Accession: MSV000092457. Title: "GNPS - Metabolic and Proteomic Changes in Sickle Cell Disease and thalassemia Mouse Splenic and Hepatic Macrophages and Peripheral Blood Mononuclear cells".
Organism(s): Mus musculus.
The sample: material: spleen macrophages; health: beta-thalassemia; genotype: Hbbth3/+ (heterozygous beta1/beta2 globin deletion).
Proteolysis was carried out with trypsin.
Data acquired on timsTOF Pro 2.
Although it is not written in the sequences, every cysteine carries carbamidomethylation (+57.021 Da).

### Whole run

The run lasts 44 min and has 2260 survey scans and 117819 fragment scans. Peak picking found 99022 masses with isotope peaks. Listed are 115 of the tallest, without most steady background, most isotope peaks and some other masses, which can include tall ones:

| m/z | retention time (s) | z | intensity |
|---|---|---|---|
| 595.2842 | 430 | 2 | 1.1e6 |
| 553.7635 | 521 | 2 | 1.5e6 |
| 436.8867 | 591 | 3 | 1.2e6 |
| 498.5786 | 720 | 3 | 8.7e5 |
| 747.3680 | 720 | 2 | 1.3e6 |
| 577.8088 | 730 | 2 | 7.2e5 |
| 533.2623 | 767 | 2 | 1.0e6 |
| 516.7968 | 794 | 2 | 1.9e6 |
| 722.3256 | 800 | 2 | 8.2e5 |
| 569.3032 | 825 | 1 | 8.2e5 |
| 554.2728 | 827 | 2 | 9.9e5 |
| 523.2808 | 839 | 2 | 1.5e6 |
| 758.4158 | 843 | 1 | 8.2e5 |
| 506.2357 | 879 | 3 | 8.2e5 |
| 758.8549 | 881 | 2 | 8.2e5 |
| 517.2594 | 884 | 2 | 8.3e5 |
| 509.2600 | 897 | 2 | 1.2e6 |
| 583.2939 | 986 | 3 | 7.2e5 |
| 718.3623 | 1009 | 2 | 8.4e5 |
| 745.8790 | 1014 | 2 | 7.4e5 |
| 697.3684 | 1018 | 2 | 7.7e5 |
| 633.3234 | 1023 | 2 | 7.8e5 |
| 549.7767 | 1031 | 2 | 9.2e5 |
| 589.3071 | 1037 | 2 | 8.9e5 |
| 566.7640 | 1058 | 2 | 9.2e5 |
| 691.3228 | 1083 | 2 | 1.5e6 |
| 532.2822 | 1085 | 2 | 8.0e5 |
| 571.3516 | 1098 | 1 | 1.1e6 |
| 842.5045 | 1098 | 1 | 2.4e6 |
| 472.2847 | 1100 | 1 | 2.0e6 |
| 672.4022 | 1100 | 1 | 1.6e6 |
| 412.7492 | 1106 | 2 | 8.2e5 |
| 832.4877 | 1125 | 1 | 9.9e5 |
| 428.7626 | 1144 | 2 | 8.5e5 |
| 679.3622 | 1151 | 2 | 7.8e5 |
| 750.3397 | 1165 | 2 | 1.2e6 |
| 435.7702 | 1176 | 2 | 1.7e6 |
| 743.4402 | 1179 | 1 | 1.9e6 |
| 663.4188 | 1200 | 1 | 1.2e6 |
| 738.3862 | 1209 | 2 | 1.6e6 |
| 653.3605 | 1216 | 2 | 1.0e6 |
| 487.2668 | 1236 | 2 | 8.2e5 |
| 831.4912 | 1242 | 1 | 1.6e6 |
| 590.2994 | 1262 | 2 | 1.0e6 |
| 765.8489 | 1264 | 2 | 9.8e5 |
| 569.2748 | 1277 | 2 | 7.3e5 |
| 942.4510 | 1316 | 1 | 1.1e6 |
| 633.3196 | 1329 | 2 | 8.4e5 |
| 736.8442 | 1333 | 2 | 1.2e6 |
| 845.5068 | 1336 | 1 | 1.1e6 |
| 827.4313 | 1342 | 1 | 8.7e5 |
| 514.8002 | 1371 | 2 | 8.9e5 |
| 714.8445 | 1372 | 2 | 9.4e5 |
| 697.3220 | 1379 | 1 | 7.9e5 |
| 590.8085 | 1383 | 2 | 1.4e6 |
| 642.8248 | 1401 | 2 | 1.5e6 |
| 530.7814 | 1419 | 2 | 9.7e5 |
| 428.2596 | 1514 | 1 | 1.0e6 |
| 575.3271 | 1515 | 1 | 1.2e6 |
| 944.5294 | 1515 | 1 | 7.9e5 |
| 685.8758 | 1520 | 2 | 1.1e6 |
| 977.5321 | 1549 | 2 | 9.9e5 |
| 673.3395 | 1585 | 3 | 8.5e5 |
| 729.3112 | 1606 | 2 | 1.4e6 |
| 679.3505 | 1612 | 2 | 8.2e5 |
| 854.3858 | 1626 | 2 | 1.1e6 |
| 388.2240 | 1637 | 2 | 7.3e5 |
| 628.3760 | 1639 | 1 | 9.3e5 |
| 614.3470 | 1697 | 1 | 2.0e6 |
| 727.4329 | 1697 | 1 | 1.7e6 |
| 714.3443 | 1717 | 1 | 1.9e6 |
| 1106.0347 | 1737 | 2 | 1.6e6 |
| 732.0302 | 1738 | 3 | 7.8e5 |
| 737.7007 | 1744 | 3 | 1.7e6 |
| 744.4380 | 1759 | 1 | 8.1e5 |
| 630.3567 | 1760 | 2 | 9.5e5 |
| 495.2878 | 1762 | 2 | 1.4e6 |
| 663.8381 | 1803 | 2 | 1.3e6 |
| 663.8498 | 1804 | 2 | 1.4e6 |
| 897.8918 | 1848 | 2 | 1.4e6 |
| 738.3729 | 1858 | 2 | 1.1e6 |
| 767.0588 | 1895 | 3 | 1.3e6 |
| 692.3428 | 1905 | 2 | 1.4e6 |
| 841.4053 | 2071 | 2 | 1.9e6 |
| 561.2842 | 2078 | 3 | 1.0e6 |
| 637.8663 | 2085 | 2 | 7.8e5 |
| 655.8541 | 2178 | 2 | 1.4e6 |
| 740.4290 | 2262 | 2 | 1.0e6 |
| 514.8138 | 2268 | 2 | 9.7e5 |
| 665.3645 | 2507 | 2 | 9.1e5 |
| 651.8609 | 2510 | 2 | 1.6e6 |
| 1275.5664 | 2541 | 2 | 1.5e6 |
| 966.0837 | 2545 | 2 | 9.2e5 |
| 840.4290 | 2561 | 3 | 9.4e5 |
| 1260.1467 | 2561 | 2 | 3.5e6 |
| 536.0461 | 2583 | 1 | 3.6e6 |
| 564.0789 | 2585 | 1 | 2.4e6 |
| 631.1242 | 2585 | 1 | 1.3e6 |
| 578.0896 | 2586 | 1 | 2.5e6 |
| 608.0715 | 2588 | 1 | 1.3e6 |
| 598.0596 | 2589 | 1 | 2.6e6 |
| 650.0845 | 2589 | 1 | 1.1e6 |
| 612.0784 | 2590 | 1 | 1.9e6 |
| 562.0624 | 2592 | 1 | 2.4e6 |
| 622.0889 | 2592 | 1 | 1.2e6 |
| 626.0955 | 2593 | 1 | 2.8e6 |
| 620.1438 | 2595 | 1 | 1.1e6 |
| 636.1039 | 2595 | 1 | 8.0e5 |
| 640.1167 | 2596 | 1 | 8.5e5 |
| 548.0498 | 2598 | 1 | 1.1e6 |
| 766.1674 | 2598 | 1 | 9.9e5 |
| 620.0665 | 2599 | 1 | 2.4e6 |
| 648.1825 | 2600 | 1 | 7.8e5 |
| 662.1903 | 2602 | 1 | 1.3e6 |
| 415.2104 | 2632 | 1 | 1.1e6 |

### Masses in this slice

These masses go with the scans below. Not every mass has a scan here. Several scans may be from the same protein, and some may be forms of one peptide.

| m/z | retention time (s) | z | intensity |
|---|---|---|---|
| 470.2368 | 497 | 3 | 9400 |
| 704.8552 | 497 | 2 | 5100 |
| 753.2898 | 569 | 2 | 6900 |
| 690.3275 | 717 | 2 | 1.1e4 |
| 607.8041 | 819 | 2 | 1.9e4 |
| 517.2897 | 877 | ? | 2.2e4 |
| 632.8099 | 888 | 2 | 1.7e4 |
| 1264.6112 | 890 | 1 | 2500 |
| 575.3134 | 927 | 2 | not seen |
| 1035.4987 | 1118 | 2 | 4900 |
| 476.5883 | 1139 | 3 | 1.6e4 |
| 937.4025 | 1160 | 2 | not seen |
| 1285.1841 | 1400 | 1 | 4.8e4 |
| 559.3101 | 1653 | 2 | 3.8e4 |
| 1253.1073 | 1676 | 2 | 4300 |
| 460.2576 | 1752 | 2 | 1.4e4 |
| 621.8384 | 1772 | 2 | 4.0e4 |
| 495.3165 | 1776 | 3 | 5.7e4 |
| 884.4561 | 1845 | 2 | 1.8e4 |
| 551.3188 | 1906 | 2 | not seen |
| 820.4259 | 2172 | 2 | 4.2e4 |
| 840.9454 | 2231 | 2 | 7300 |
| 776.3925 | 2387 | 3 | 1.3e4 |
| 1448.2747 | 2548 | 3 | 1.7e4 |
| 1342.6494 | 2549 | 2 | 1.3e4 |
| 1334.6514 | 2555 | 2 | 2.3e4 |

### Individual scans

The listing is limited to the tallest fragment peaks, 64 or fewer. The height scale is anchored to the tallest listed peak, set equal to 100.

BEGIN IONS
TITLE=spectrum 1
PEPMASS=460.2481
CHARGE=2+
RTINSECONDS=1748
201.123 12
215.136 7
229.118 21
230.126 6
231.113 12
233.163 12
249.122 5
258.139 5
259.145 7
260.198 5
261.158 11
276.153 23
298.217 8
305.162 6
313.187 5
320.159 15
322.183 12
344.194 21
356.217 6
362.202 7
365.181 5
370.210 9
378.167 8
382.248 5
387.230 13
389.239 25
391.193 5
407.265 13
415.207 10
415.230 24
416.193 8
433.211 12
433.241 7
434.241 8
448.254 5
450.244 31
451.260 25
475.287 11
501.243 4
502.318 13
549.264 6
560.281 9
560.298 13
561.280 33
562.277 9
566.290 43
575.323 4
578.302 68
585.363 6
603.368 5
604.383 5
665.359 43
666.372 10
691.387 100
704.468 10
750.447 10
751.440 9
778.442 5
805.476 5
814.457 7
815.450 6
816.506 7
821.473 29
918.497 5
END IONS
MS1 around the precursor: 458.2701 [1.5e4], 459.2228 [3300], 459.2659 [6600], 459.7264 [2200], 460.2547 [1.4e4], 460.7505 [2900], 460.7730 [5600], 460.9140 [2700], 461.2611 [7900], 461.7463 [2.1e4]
Proposed sequence: DLLQQFR (0.75)
Source protein: Plectin (Plec, Q9QXS1), if the peptide is right
Annotated peaks:
ion	m/z
a2	201.12
b2	229.12
y2-NH3	305.16
y2	322.18
y3	450.24
y4-NH3	561.28
y4	578.30
y5	691.39

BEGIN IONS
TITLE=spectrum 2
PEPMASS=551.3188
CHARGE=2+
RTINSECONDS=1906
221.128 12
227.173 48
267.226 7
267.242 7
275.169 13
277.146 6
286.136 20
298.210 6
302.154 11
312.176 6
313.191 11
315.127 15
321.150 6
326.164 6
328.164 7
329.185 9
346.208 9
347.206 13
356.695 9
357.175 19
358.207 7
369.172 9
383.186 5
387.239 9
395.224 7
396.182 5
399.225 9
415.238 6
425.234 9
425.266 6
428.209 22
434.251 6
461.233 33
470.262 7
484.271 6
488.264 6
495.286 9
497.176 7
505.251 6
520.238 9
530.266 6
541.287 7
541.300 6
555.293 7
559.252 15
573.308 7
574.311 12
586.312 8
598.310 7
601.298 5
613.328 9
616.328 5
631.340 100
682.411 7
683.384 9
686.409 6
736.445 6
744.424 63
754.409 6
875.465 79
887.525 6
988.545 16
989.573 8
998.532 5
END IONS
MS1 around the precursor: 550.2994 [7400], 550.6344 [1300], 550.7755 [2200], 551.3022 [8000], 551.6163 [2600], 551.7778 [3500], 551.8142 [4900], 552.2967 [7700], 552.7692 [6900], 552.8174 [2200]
Proposed sequence: ILMLGLDAAGK (0.99)
Source protein: ADP-ribosylation factor 6 (Arf6, P62331)
Annotated peaks:
ion	m/z
b2	227.17
y3	275.17
int GLD	286.14
int MLG	302.15
int DAAG	315.13
y4-NH3	329.19
y4	346.21
int GLDA	357.18
int LGLD	399.23
int LMLG	415.24
y5	461.23
y6	574.31
y7-H2O	613.33
y7	631.34
y8	744.42
y9	875.47
y10	988.55

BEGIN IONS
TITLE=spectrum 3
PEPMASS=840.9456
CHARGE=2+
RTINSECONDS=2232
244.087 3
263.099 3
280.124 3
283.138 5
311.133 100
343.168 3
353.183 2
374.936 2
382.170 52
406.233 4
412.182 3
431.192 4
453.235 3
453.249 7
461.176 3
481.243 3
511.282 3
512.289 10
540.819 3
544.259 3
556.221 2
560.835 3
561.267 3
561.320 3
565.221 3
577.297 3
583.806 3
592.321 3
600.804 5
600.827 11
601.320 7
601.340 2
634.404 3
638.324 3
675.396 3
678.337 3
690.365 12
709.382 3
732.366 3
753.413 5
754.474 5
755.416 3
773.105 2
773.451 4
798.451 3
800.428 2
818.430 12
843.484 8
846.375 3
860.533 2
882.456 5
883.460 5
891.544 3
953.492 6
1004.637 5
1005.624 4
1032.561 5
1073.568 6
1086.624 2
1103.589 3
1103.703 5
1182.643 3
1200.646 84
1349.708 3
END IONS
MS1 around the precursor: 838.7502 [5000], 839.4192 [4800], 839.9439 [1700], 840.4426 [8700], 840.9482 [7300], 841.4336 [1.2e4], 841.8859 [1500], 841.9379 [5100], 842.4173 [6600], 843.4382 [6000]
Proposed sequence: (-18.01)-EAQAVPATLQELEATK (0.75)
Source protein: Plectin (Plec, Q9QXS1), if the peptide is right
Annotated peaks:
ion	m/z
a3	283.14
b3	311.13
b4	382.17
b5	481.24
b6-NH3	561.27
y5	561.32
y11-NH3²⁺	592.32
y11²⁺	600.83
y6	690.37
b8-H2O	732.37
y7-H2O	800.43
y7	818.43
y9	1032.56
y10	1103.59
y11-H2O	1182.64
y11	1200.65

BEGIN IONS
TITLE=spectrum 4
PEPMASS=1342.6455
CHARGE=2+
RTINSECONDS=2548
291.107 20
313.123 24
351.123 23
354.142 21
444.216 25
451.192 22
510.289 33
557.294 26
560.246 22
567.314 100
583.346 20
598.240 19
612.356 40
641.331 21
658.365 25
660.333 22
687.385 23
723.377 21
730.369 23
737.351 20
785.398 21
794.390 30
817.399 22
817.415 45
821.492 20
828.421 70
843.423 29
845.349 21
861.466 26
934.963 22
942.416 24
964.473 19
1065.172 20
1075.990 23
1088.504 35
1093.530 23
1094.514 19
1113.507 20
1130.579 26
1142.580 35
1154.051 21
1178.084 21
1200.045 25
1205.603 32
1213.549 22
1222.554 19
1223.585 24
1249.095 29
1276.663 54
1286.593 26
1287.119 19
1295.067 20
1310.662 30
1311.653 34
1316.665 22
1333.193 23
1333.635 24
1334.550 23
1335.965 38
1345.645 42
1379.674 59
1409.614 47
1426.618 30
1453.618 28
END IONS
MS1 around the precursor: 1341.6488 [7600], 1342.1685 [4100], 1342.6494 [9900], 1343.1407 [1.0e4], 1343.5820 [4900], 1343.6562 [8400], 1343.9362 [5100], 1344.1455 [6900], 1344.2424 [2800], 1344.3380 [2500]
Proposed sequence: IGWSLTTSGM(+15.99)LLGEEEFSYGYSLK (0.90)
Source protein: Heterogeneous nuclear ribonucleoprotein U (Hnrnpu, Q8VEK3)
Annotated peaks:
ion	m/z
b4	444.22
y4	510.29
y5	567.31
b6	658.37
y6	730.37
y7	817.42
b8-H2O	828.42
y8	964.47
y9	1093.53
y10	1222.55
y22-NH3²⁺	1249.10
b12	1276.66
parent-H2O²⁺	1333.64

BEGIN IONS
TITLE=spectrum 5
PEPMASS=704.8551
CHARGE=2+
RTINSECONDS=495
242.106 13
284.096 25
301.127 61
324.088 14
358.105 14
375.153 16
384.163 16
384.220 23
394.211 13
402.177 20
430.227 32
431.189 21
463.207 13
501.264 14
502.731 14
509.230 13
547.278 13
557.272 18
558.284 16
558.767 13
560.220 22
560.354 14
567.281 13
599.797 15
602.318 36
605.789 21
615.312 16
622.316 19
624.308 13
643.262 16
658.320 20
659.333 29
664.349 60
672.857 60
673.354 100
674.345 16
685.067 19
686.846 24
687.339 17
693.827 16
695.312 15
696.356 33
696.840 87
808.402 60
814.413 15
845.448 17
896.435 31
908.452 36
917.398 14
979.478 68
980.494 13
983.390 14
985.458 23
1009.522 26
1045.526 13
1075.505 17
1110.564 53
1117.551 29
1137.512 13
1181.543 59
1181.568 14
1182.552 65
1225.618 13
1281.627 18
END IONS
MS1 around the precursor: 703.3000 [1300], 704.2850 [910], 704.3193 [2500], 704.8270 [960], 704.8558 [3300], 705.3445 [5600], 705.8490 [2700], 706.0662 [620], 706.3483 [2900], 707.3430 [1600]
Proposed sequence: KVSDATGQM(+15.99)NLTK (0.99)
Source protein: Macrophage-capping protein (Capg, P24452)
Annotated peaks:
ion	m/z
b4	430.23
b5	501.26
b6	602.32
y5	622.32
b7	659.33
parent-CH4SO²⁺	672.86
parent-NH3²⁺	696.36
y8	908.45
b9-NH3	917.40
y9	979.48
y11	1181.54
y11 iso1	1182.55

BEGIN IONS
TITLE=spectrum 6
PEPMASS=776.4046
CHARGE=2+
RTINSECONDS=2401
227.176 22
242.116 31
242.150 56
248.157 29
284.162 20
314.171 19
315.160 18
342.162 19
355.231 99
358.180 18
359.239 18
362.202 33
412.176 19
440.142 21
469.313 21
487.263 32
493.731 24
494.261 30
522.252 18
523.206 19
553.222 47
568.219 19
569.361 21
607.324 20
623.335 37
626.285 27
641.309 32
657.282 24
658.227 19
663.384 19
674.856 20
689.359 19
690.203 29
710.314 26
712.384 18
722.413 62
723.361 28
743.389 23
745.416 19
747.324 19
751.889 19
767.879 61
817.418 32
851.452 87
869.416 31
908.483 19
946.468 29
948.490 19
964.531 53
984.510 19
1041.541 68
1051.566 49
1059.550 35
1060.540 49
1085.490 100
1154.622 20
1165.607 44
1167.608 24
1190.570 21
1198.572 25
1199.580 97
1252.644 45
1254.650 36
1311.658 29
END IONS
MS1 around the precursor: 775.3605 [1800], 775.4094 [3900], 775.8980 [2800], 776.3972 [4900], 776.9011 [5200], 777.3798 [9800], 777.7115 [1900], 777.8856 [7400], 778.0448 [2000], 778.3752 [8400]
Proposed sequence: ADLSNSIEVLESFK (0.99)
Source protein: Integrator complex subunit 10 (Ints10, Q8K2A7)
Annotated peaks:
ion	m/z
y5	623.34
y12-NH3²⁺	674.86
y6	722.41
parent-NH3²⁺	767.88
y7	851.45
y8	964.53
y9	1051.57
y10	1165.61
y11	1252.64

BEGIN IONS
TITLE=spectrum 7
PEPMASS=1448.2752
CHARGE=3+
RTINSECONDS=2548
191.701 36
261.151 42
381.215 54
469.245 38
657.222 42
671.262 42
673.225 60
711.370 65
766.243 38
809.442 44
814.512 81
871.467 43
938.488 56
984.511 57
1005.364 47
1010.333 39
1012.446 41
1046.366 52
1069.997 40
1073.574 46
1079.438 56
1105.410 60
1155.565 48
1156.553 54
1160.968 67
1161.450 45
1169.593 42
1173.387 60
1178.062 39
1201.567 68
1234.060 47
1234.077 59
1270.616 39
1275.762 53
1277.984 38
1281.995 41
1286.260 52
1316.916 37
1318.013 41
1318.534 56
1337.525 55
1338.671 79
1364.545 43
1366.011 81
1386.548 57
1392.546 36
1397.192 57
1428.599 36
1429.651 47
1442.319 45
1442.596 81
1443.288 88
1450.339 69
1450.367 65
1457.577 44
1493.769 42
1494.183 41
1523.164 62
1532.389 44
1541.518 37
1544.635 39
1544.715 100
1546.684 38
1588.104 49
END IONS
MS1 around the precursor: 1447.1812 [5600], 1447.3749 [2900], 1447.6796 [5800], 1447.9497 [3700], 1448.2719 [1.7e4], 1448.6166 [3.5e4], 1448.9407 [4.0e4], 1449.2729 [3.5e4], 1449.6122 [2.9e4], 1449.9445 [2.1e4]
Proposed sequence: TCNCETEDYGEKFDENDVITCFANFETDEVELSYAK (0.90)
Source protein: Heterogeneous nuclear ribonucleoprotein U (Hnrnpu, Q8VEK3)
Annotated peaks:
ion	m/z
y3	381.22
y7	809.44
y8	938.49
b8	1010.33
y17²⁺	1012.45
b9	1173.39
b21-H2O²⁺	1282.00
b22²⁺	1364.55
parent-NH3³⁺	1442.60
y13	1544.72

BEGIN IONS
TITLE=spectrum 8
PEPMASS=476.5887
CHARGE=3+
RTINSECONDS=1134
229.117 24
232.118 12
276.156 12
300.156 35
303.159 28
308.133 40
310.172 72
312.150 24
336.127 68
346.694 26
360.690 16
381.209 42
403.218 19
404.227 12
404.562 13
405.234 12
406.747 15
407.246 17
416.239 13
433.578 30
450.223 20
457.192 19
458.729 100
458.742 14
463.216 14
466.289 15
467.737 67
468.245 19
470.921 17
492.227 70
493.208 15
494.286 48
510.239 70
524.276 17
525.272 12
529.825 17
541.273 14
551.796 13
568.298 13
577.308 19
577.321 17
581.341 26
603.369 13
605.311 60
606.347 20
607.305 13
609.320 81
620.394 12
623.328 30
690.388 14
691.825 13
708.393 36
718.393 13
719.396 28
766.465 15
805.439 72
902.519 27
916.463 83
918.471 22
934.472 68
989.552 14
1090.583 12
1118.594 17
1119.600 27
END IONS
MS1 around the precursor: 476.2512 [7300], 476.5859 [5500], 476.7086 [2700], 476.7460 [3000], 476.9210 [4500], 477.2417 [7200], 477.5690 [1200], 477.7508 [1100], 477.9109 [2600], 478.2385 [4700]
Proposed sequence: ESHRLPVEVAYK (0.99)
Source protein: Plectin (Plec, Q9QXS1)
Annotated peaks:
ion	m/z
int VE	229.12
int EVA	300.16
b5-H2O²⁺	303.16
y2	310.17
b3-H2O	336.13
b6²⁺	360.69
y3	381.21
y7²⁺	403.22
y10³⁺	404.56
int HRL	407.25
y11³⁺	433.58
int EVAY	463.22
parent-NH3³⁺	470.92
b4-H2O	492.23
b4-NH3	493.21
b4	510.24
b9²⁺	524.28
b5-H2O	605.31
y10²⁺	606.35
y5	609.32
b5	623.33
y6-H2O	690.39
y6	708.39
y7	805.44
b10	1118.59

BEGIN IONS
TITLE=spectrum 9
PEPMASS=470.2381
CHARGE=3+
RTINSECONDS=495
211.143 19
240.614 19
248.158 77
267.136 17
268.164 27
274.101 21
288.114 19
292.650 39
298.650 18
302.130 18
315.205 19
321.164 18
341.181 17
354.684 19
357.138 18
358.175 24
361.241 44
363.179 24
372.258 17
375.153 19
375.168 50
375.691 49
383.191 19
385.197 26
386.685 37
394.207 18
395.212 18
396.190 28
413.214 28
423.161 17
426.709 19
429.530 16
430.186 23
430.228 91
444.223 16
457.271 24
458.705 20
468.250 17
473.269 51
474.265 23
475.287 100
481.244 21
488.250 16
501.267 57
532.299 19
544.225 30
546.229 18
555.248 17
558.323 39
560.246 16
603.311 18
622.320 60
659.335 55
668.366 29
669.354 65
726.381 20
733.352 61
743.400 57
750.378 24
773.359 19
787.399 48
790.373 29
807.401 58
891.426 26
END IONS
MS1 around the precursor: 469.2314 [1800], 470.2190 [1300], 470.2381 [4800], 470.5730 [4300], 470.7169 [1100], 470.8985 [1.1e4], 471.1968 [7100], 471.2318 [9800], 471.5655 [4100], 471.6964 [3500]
Same neutral mass as scan 5, at another charge and at about the same time. Recurring here: scan 5's b4, b5, b7 and y5.
Proposed sequence: KVSDATGQM(+15.99)NLTK (0.99)
Source protein: Macrophage-capping protein (Capg, P24452)
Annotated peaks:
ion	m/z
b2-NH3	211.14
y2	248.16
int SDA	274.10
b6-H2O²⁺	292.65
b3	315.21
b7-H2O²⁺	321.16
y3	361.24
int SDAT	375.15
int M(+15.99)NL	375.17
y6²⁺	375.69
b8-H2O²⁺	385.20
b8²⁺	394.21
b4	430.23
y4-H2O	457.27
b9-H2O²⁺	458.71
a5	473.27
y4	475.29
y9-H2O²⁺	481.24
b5	501.27
y5-CH4SO	558.32
y5	622.32
b7	659.34
y6-NH3	733.35
y7-CH4SO	743.40
y6	750.38
b8	787.40
y7-NH3	790.37
y7	807.40
y8-NH3	891.43

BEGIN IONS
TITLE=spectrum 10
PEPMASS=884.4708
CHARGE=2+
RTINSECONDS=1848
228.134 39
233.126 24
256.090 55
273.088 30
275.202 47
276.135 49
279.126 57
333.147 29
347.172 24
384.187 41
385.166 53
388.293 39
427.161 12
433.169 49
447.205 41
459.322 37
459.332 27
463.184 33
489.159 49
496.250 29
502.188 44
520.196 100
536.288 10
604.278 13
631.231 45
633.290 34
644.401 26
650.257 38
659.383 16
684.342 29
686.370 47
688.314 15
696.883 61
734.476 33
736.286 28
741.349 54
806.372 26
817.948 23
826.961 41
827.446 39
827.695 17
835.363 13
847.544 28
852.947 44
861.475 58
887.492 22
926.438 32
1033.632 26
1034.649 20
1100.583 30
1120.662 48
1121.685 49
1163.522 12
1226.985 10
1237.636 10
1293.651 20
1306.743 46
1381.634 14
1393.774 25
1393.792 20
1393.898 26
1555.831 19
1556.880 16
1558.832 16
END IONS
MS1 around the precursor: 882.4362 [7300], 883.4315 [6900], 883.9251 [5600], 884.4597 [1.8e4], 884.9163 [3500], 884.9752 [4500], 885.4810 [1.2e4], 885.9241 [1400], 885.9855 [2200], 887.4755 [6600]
Proposed sequence: DPYSGQSVSLFQALKK (0.99)
Source protein: Plectin (Plec, Q9QXS1)
Annotated peaks:
ion	m/z
int FQA	347.17
y3	388.29
y4	459.33
b4	463.18
b5-H2O	502.19
b5	520.20
b6-NH3	631.23
y13²⁺	696.88
y15-H2O²⁺	817.95
y15²⁺	826.96
y7	847.54
y9	1033.63
y10	1120.66
b11-H2O	1163.52
y14	1555.83

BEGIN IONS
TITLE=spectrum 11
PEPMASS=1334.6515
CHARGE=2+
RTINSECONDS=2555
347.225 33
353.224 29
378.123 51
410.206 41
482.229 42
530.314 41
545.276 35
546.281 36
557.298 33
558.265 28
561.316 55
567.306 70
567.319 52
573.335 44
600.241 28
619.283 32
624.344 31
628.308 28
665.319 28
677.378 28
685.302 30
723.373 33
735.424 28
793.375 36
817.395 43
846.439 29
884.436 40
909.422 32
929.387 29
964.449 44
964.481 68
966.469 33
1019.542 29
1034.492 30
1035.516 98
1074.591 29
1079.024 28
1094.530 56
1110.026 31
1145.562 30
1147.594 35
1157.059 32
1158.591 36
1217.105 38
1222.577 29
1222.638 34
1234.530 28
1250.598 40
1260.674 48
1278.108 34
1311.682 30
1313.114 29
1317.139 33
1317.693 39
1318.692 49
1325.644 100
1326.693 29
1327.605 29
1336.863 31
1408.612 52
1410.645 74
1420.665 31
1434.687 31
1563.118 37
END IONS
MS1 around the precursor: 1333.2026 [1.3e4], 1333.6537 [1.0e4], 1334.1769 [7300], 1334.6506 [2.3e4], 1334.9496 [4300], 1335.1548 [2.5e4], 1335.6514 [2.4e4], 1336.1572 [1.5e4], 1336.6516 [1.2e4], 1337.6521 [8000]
Compared with scan 4, this peptide measures about 15.99 Da lighter. The peaks in common include that scan's y5, y8 and y10. Shifted by that mass: scan 4's b12 to 1260.67.
Proposed sequence: IGWSLTTSGMLLGEEEFSYGYSLK (0.99)
Source protein: Heterogeneous nuclear ribonucleoprotein U (Hnrnpu, Q8VEK3)
Annotated peaks:
ion	m/z
y3	347.23
b5	557.30
y5	567.32
y7	817.40
b8	846.44
y8	964.48
b10	1034.49
b11	1147.59
y10	1222.58
b12	1260.67
y23²⁺	1278.11
b13	1317.69
b13 iso1	1318.69
parent-H2O²⁺	1325.64
y12	1408.61

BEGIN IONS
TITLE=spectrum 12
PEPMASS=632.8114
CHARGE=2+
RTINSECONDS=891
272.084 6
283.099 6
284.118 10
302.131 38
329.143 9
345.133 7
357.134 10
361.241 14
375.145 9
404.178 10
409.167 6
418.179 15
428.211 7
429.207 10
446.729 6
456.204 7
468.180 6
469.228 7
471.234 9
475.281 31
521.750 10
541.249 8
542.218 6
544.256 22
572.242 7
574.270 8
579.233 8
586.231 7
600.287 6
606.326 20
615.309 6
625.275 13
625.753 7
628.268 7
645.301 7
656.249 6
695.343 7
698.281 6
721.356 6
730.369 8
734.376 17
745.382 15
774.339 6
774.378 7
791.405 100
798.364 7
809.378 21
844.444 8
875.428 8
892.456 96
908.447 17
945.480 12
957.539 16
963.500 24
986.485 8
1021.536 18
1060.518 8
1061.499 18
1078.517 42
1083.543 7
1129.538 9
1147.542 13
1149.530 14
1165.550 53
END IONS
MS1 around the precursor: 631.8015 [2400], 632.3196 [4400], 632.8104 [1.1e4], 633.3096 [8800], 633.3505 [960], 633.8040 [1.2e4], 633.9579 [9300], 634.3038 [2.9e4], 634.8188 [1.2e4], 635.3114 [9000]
Proposed sequence: VSDATGQMNLTK (0.99)
Source protein: Macrophage-capping protein (Capg, P24452)
Annotated peaks:
ion	m/z
b3	302.13
y3	361.24
y8²⁺	446.73
b5-H2O	456.20
y4	475.28
y11-H2O²⁺	574.27
y5	606.33
y6	734.38
y7-NH3	774.38
y7	791.41
y8-NH3	875.43
y8	892.46
y9-H2O	945.48
y9	963.50
y10-H2O	1060.52
y10-NH3	1061.50
y10	1078.52
y11-H2O	1147.54
y11	1165.55

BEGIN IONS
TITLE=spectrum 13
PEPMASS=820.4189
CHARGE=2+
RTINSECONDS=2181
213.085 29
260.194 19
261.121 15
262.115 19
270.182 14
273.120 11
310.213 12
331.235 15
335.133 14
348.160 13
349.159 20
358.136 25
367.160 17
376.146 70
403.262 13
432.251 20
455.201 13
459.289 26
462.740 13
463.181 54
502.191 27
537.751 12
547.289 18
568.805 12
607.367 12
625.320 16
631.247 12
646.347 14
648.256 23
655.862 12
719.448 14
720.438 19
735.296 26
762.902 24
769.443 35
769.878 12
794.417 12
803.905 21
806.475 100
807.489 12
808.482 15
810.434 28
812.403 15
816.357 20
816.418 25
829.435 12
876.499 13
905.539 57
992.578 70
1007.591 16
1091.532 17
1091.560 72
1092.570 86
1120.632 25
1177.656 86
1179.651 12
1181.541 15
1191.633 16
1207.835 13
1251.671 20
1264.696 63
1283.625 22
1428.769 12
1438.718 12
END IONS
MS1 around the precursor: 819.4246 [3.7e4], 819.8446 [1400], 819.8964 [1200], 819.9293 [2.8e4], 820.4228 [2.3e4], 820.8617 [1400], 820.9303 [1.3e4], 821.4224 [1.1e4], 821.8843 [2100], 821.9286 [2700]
Against scan 10, this peptide measures about 128.10 Da lighter. Recurring here: that scan's b4. Moved by the same mass: that scan's y3 to 260.19 (y2 here), y4 to 331.24 (y3 here), y7 to 719.45 (y6 here), y9 to 905.54 (y8 here), y10 to 992.58 (y9 here).
Proposed sequence: DPYSGQSVSLFQALK (0.99)
Source protein: Plectin (Plec, Q9QXS1)
Annotated peaks:
ion	m/z
b2	213.09
y2	260.19
int PY	261.12
int SGQ	273.12
y3	331.24
a3	348.16
b3-H2O	358.14
b3	376.15
y4	459.29
b4	463.18
b5-H2O	502.19
b6-NH3	631.25
b6	648.26
y6	719.45
b7	735.30
y14²⁺	762.90
y7	806.48
b8-H2O	816.36
y8	905.54
y9	992.58
y10	1120.63
y11	1177.66
b11	1181.54
y12	1264.70

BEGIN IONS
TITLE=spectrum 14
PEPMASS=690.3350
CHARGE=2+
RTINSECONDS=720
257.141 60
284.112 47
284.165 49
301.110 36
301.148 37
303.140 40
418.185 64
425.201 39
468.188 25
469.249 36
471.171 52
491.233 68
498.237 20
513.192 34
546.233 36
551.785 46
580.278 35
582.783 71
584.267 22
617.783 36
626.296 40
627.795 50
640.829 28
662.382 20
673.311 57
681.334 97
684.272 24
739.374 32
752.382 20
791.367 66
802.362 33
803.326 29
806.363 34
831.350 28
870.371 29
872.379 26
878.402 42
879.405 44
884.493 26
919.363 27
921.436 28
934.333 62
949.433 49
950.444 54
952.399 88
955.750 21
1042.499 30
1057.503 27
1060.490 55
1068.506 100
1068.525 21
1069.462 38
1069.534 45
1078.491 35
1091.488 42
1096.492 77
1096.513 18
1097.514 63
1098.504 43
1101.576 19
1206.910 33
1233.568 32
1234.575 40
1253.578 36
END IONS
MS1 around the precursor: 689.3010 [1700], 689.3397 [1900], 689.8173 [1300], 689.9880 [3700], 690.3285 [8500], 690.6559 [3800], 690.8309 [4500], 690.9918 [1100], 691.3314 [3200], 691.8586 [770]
Proposed sequence: YREGGVESAFHK (0.99)
Source protein: Macrophage-capping protein (Capg, P24452)
Annotated peaks:
ion	m/z
b2-NH3	303.14
b5-NH3	546.23
parent-H2O²⁺	681.33
b7	791.37
b8	878.40
b8 iso1	879.41
a9	921.44
b9	949.43
b9 iso1	950.44
y10-H2O	1042.50
y10	1060.49
a10	1068.51
b10-H2O	1078.49
b10	1096.51
b11	1233.57
b11 iso1	1234.58

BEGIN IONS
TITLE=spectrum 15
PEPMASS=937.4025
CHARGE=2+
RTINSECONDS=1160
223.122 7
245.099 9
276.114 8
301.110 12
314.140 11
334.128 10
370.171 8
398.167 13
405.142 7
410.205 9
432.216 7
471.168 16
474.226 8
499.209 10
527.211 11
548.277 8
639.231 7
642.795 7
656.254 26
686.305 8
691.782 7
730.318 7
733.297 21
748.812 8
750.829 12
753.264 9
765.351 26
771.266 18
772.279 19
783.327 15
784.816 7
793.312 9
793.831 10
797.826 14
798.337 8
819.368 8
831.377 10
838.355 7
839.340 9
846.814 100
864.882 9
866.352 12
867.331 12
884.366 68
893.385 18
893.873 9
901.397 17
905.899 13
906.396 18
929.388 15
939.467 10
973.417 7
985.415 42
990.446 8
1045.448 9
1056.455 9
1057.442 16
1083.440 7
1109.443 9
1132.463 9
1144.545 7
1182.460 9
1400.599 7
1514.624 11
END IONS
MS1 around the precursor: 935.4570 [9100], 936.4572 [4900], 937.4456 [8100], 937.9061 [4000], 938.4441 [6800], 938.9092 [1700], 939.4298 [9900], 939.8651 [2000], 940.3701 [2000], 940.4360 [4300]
Proposed sequence: EGNPEEDITADQTNAQAA (0.99)
Source protein: a variant or close relative of Macrophage-capping protein (Capg, P24452)
Annotated peaks:
ion	m/z
b3	301.11
a4	370.17
b4	398.17
y5	474.23
b5	527.21
b6-NH3	639.23
b6	656.25
y7-NH3	686.31
b7-H2O	753.26
b7	771.27
b8-H2O	866.35
b8-NH3	867.33
b8	884.37
y10-NH3	973.42
b9	985.42
y10	990.45
b10	1056.46
b13	1400.60
b14	1514.62

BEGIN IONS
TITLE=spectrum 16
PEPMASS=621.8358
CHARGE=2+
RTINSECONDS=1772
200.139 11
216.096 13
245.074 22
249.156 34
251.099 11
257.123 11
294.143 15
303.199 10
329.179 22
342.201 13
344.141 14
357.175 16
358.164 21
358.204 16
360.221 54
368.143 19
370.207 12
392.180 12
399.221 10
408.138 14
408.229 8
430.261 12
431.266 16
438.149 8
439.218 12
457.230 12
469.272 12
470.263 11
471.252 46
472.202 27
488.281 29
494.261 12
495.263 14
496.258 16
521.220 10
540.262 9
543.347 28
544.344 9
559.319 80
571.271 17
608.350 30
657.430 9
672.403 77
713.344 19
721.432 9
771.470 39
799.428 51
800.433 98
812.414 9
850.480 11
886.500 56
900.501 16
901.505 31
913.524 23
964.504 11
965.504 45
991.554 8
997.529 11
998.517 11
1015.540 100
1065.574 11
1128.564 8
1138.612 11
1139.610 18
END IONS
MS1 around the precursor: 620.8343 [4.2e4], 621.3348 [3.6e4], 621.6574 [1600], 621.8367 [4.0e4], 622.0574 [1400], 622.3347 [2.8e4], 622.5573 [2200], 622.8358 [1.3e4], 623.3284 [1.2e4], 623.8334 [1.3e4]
Proposed sequence: NIEDVIAQGVGK (0.99)
Source protein: Large ribosomal subunit protein P2 (Rplp2, P99027)
Annotated peaks:
ion	m/z
a2	200.14
int ED	245.07
int AQG	257.12
y3	303.20
a3	329.18
int EDV	344.14
b3	357.18
y4	360.22
int IAQG	370.21
int DVIA	399.22
int IEDV	457.23
y5-NH3	471.25
b4	472.20
y5	488.28
y6	559.32
b5	571.27
y7	672.40
y8	771.47
y9	886.50
y10-H2O	997.53
y10-NH3	998.52
y10	1015.54

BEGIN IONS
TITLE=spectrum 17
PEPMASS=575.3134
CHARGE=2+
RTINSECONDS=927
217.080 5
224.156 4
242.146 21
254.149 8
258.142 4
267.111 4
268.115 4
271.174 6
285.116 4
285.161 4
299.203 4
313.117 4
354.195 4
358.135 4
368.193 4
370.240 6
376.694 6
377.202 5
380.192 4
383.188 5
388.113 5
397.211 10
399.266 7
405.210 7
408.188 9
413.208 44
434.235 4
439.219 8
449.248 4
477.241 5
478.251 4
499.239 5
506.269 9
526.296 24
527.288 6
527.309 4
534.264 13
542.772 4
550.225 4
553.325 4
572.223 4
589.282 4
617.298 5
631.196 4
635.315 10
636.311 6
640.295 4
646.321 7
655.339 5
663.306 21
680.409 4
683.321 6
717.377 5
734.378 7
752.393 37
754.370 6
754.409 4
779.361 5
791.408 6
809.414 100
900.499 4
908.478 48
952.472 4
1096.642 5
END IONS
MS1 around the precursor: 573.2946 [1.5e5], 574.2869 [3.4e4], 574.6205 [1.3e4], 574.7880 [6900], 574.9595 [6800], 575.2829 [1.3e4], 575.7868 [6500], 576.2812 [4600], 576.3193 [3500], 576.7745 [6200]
Proposed sequence: AGLVGPELHEK (0.99)
Source protein: Plectin (Plec, Q9QXS1)
Annotated peaks:
ion	m/z
b3	242.15
int VGP	254.15
y2-H2O	258.14
y6-NH3²⁺	368.19
y6²⁺	376.69
int ELH	380.19
int VGPE	383.19
y7²⁺	405.21
y3	413.21
int PELH	477.24
y4	526.30
y5	655.34
y6-H2O	734.38
y6	752.39
y7-H2O	791.41
y7	809.41
y8	908.48

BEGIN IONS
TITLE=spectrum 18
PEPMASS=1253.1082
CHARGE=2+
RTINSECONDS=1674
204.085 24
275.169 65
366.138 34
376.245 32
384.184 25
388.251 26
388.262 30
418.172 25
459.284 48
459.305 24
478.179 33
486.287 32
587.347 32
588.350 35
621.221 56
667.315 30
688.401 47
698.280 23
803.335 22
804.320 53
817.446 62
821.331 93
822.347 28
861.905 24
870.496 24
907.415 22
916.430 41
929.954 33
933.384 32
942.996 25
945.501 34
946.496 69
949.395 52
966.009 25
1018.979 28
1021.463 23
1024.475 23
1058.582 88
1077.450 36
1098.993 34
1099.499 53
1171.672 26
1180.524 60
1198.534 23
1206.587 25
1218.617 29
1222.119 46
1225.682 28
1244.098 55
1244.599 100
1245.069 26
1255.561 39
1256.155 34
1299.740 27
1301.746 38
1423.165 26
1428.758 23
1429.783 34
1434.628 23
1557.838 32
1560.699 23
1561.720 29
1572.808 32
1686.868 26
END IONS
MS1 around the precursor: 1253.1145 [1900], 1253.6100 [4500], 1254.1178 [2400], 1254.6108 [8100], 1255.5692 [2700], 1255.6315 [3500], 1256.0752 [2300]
Proposed sequence: SEEM(+15.99)QTVQQEQILQETQALQK (0.99)
Source protein: Plectin (Plec, Q9QXS1)
Annotated peaks:
ion	m/z
y2	275.17
y3	388.25
y4	459.28
y5	587.35
b5	621.22
y6	688.40
b7-H2O	803.34
b7-NH3	804.32
y7	817.45
b7	821.33
y16²⁺	943.00
y8	945.50
b8	949.40
y9	1058.58
b9	1077.45
y10	1171.67
parent-H2O²⁺	1244.10
parent-NH3²⁺	1244.60
y11	1299.74
y12	1428.76
b13	1560.70

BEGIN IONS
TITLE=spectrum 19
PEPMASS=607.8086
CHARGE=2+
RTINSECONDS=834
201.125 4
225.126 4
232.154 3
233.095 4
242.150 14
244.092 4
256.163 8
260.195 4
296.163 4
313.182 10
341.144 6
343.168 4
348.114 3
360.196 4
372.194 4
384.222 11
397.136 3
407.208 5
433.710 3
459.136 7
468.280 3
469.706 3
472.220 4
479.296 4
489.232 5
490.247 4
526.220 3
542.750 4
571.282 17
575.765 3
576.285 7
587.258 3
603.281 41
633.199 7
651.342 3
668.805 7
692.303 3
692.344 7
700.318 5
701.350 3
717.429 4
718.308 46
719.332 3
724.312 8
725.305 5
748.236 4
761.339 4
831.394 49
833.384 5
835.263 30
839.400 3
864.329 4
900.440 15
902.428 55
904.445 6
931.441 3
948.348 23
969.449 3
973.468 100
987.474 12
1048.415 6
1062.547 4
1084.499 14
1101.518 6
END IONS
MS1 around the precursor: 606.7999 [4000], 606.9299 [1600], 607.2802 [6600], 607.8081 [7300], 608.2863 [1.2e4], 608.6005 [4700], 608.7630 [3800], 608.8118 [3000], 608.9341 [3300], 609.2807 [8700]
Proposed sequence: LQAALDNEAGGR (0.99)
Source protein: Heterogeneous nuclear ribonucleoprotein U (Hnrnpu, Q8VEK3)
Annotated peaks:
ion	m/z
b2-NH3	225.13
b2	242.15
int NE	244.09
int AAL	256.16
b3-NH3	296.16
b3	313.18
y4-NH3	343.17
y4	360.20
b4	384.22
y5-NH3	472.22
b5-H2O	479.30
y5	489.23
y11-NH3²⁺	542.75
y6	603.28
y7	718.31
y8	831.39
y9	902.43
y10	973.47
y11-NH3	1084.50
y11	1101.52

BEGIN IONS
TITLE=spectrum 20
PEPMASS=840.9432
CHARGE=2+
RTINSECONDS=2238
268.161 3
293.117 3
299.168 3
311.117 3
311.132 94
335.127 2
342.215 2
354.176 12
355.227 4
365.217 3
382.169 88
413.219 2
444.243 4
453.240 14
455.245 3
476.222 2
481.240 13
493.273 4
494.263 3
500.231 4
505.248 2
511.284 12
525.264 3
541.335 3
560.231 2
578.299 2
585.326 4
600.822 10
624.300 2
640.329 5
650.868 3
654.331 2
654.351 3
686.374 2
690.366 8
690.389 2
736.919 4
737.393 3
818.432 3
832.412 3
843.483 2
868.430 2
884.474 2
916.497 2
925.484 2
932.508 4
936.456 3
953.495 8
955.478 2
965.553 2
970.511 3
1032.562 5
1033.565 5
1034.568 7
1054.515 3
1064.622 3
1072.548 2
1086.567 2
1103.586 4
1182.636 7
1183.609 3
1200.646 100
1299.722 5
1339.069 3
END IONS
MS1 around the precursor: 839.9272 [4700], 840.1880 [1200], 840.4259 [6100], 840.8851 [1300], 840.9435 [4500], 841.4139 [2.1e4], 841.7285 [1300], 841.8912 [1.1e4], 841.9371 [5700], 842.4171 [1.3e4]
Proposed sequence: (-18.01)-EAQAVPATLQELEATK (0.40)
Source protein: Plectin (Plec, Q9QXS1), if the peptide is right
Annotated peaks:
ion	m/z
b3	311.13
a4	354.18
b4	382.17
b5	481.24
int QELE	500.23
int PATLQ	511.28
b6	578.30
y11²⁺	600.82
int PATLQE	640.33
y6	690.37
y7	818.43
y9	1032.56
y9 iso1	1033.57
y9 iso2	1034.57
y10-NH3	1086.57
y10	1103.59
y11-H2O	1182.64
y11-NH3	1183.61
y11	1200.65
y12	1299.72

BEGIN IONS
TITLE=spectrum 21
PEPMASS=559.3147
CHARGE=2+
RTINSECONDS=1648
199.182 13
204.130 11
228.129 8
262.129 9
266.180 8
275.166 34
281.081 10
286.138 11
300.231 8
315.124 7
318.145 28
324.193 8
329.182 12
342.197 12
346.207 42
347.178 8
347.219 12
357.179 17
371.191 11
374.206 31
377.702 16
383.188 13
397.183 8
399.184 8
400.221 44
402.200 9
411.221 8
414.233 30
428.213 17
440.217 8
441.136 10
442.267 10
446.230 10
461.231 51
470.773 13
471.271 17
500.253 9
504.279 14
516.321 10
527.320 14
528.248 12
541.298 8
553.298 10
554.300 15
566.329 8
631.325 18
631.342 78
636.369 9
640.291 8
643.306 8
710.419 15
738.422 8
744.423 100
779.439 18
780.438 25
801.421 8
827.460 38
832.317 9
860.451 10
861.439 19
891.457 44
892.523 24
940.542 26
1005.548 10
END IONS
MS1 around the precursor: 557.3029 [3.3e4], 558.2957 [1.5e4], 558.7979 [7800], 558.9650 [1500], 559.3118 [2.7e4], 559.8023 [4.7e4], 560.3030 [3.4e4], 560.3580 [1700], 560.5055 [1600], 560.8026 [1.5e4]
Against scan 2, this peptide measures about 15.99 Da heavier. Shared peaks include that scan's y3, y4, y5, y7 and y8. Shifted by that mass: that scan's y9 to 891.46.
Proposed sequence: ILM(+15.99)LGLDAAGK (0.99)
Source protein: ADP-ribosylation factor 6 (Arf6, P62331)
Annotated peaks:
ion	m/z
a2	199.18
y2	204.13
y3	275.17
int GLD	286.14
int M(+15.99)LG	318.15
y4-NH3	329.18
y4	346.21
int LDAA	371.19
b3	374.21
y9-CH4SO²⁺	414.23
y9²⁺	446.23
y5	461.23
y7	631.34
y8	744.42
y9-CH4SO	827.46
y9	891.46
y10-CH4SO	940.54

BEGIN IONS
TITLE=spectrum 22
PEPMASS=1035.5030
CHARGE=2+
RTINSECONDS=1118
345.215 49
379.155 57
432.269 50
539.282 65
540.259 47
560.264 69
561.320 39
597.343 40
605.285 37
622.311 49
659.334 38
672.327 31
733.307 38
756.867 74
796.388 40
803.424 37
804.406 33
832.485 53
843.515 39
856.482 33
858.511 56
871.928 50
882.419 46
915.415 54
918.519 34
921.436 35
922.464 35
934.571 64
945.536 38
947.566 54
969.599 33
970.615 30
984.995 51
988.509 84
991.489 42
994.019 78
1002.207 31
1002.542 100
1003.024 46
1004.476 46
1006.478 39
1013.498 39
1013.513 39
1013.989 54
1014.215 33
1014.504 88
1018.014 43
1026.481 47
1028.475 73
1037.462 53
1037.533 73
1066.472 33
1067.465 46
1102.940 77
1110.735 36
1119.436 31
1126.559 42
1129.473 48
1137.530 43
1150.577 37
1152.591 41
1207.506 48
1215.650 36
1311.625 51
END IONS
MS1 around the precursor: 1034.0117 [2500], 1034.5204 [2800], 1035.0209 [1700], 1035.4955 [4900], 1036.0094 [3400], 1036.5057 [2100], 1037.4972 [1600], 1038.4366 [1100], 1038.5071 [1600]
Proposed sequence: TEVVETTQVYTEEETRR (0.55); else GGSEGGCPRGLPVRCGQAVR (0.15)
The fragments do not clearly separate these candidates.
Source protein: Plectin (Plec, Q9QXS1), if the peptide is right
Annotated peaks, assuming the first:
ion	m/z
y3	432.27
y4	561.32
b6	659.33
y12²⁺	756.87
y16²⁺	985.00
b10	1150.58

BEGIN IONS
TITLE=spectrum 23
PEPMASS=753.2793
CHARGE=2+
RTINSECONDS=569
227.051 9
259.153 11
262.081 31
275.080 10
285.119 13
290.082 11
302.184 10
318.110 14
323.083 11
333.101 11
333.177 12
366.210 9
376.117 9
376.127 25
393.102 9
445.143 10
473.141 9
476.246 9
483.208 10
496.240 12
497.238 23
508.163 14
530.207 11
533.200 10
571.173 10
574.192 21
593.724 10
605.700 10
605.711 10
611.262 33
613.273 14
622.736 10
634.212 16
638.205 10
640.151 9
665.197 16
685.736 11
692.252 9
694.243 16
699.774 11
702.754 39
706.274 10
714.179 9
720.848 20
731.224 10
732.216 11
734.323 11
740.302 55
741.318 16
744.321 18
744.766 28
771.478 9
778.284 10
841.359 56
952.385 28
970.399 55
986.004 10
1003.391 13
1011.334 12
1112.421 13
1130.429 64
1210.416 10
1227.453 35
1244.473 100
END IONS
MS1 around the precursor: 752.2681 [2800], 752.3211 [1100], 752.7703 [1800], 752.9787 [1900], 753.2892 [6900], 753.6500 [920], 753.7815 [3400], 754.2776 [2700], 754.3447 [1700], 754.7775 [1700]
Proposed sequence: TCNCETEDYGEK (0.99)
Source protein: Heterogeneous nuclear ribonucleoprotein U (Hnrnpu, Q8VEK3)
Annotated peaks:
ion	m/z
b2	262.08
int CN	275.08
int CE	290.08
y3	333.18
b3	376.13
y4	496.24
y5	611.26
y10²⁺	622.74
b5	665.20
y11-NH3²⁺	694.24
y11²⁺	702.75
y6	740.30
parent-NH3²⁺	744.77
y7	841.36
y8-H2O	952.39
y8	970.40
y9-H2O	1112.42
y9	1130.43
y10-NH3	1227.45
y10	1244.47

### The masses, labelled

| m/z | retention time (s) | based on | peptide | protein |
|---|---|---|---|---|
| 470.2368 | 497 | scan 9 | KVSDATGQM(+15.99)NLTK | Capg |
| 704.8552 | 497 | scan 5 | KVSDATGQM(+15.99)NLTK | Capg |
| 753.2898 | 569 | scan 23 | TCNCETEDYGEK | Hnrnpu |
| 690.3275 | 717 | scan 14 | YREGGVESAFHK | Capg |
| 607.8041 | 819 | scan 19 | LQAALDNEAGGR | Hnrnpu |
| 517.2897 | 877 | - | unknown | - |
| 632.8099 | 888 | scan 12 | VSDATGQMNLTK | Capg |
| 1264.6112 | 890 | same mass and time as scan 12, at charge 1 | VSDATGQMNLTK | Capg |
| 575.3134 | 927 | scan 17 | AGLVGPELHEK | Plec |
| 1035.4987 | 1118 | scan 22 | TEVVETTQVYTEEETRR (uncertain) | Plec, if the peptide is right |
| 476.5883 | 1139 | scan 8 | ESHRLPVEVAYK | Plec |
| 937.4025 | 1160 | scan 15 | EGNPEEDITADQTNAQAA | a variant or close relative of Capg |
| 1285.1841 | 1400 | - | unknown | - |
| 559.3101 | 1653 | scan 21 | ILM(+15.99)LGLDAAGK | Arf6 |
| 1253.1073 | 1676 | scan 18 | SEEM(+15.99)QTVQQEQILQETQALQK | Plec |
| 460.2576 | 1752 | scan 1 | DLLQQFR (uncertain) | Plec, if the peptide is right |
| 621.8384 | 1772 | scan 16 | NIEDVIAQGVGK | Rplp2 |
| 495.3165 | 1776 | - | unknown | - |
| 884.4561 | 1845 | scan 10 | DPYSGQSVSLFQALKK | Plec |
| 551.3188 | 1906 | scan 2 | ILMLGLDAAGK | Arf6 |
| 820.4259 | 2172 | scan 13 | DPYSGQSVSLFQALK | Plec |
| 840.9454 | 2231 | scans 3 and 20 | (-18.01)-EAQAVPATLQELEATK (uncertain) | Plec, if the peptide is right |
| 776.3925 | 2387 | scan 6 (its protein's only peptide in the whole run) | ADLSNSIEVLESFK | Ints10 (rests on one peptide) |
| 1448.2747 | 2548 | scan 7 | TCNCETEDYGEKFDENDVITCFANFETDEVELSYAK | Hnrnpu |
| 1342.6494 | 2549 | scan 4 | IGWSLTTSGM(+15.99)LLGEEEFSYGYSLK | Hnrnpu |
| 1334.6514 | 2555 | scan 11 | IGWSLTTSGMLLGEEEFSYGYSLK | Hnrnpu |

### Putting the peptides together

- Scans 4, 7, 11, 19 and 23: 4 peptides of Heterogeneous nuclear ribonucleoprotein U (Hnrnpu, Q8VEK3). These scans cover residues 38-49, 337-360 and 364-399 of its 800 residues.
- Scans 5, 9, 12, 14 and 15: 4 peptides of Macrophage-capping protein (Capg, P24452) or of its close relatives.
- Scans 8, 10, 13, 17 and 18: 5 peptides of Plectin (Plec, Q9QXS1). These scans cover residues 2618-2638, 3228-3238, 3251-3266 and 4201-4212 of its 4691 residues. Scans 1, 3, 20 and 22 may belong here too.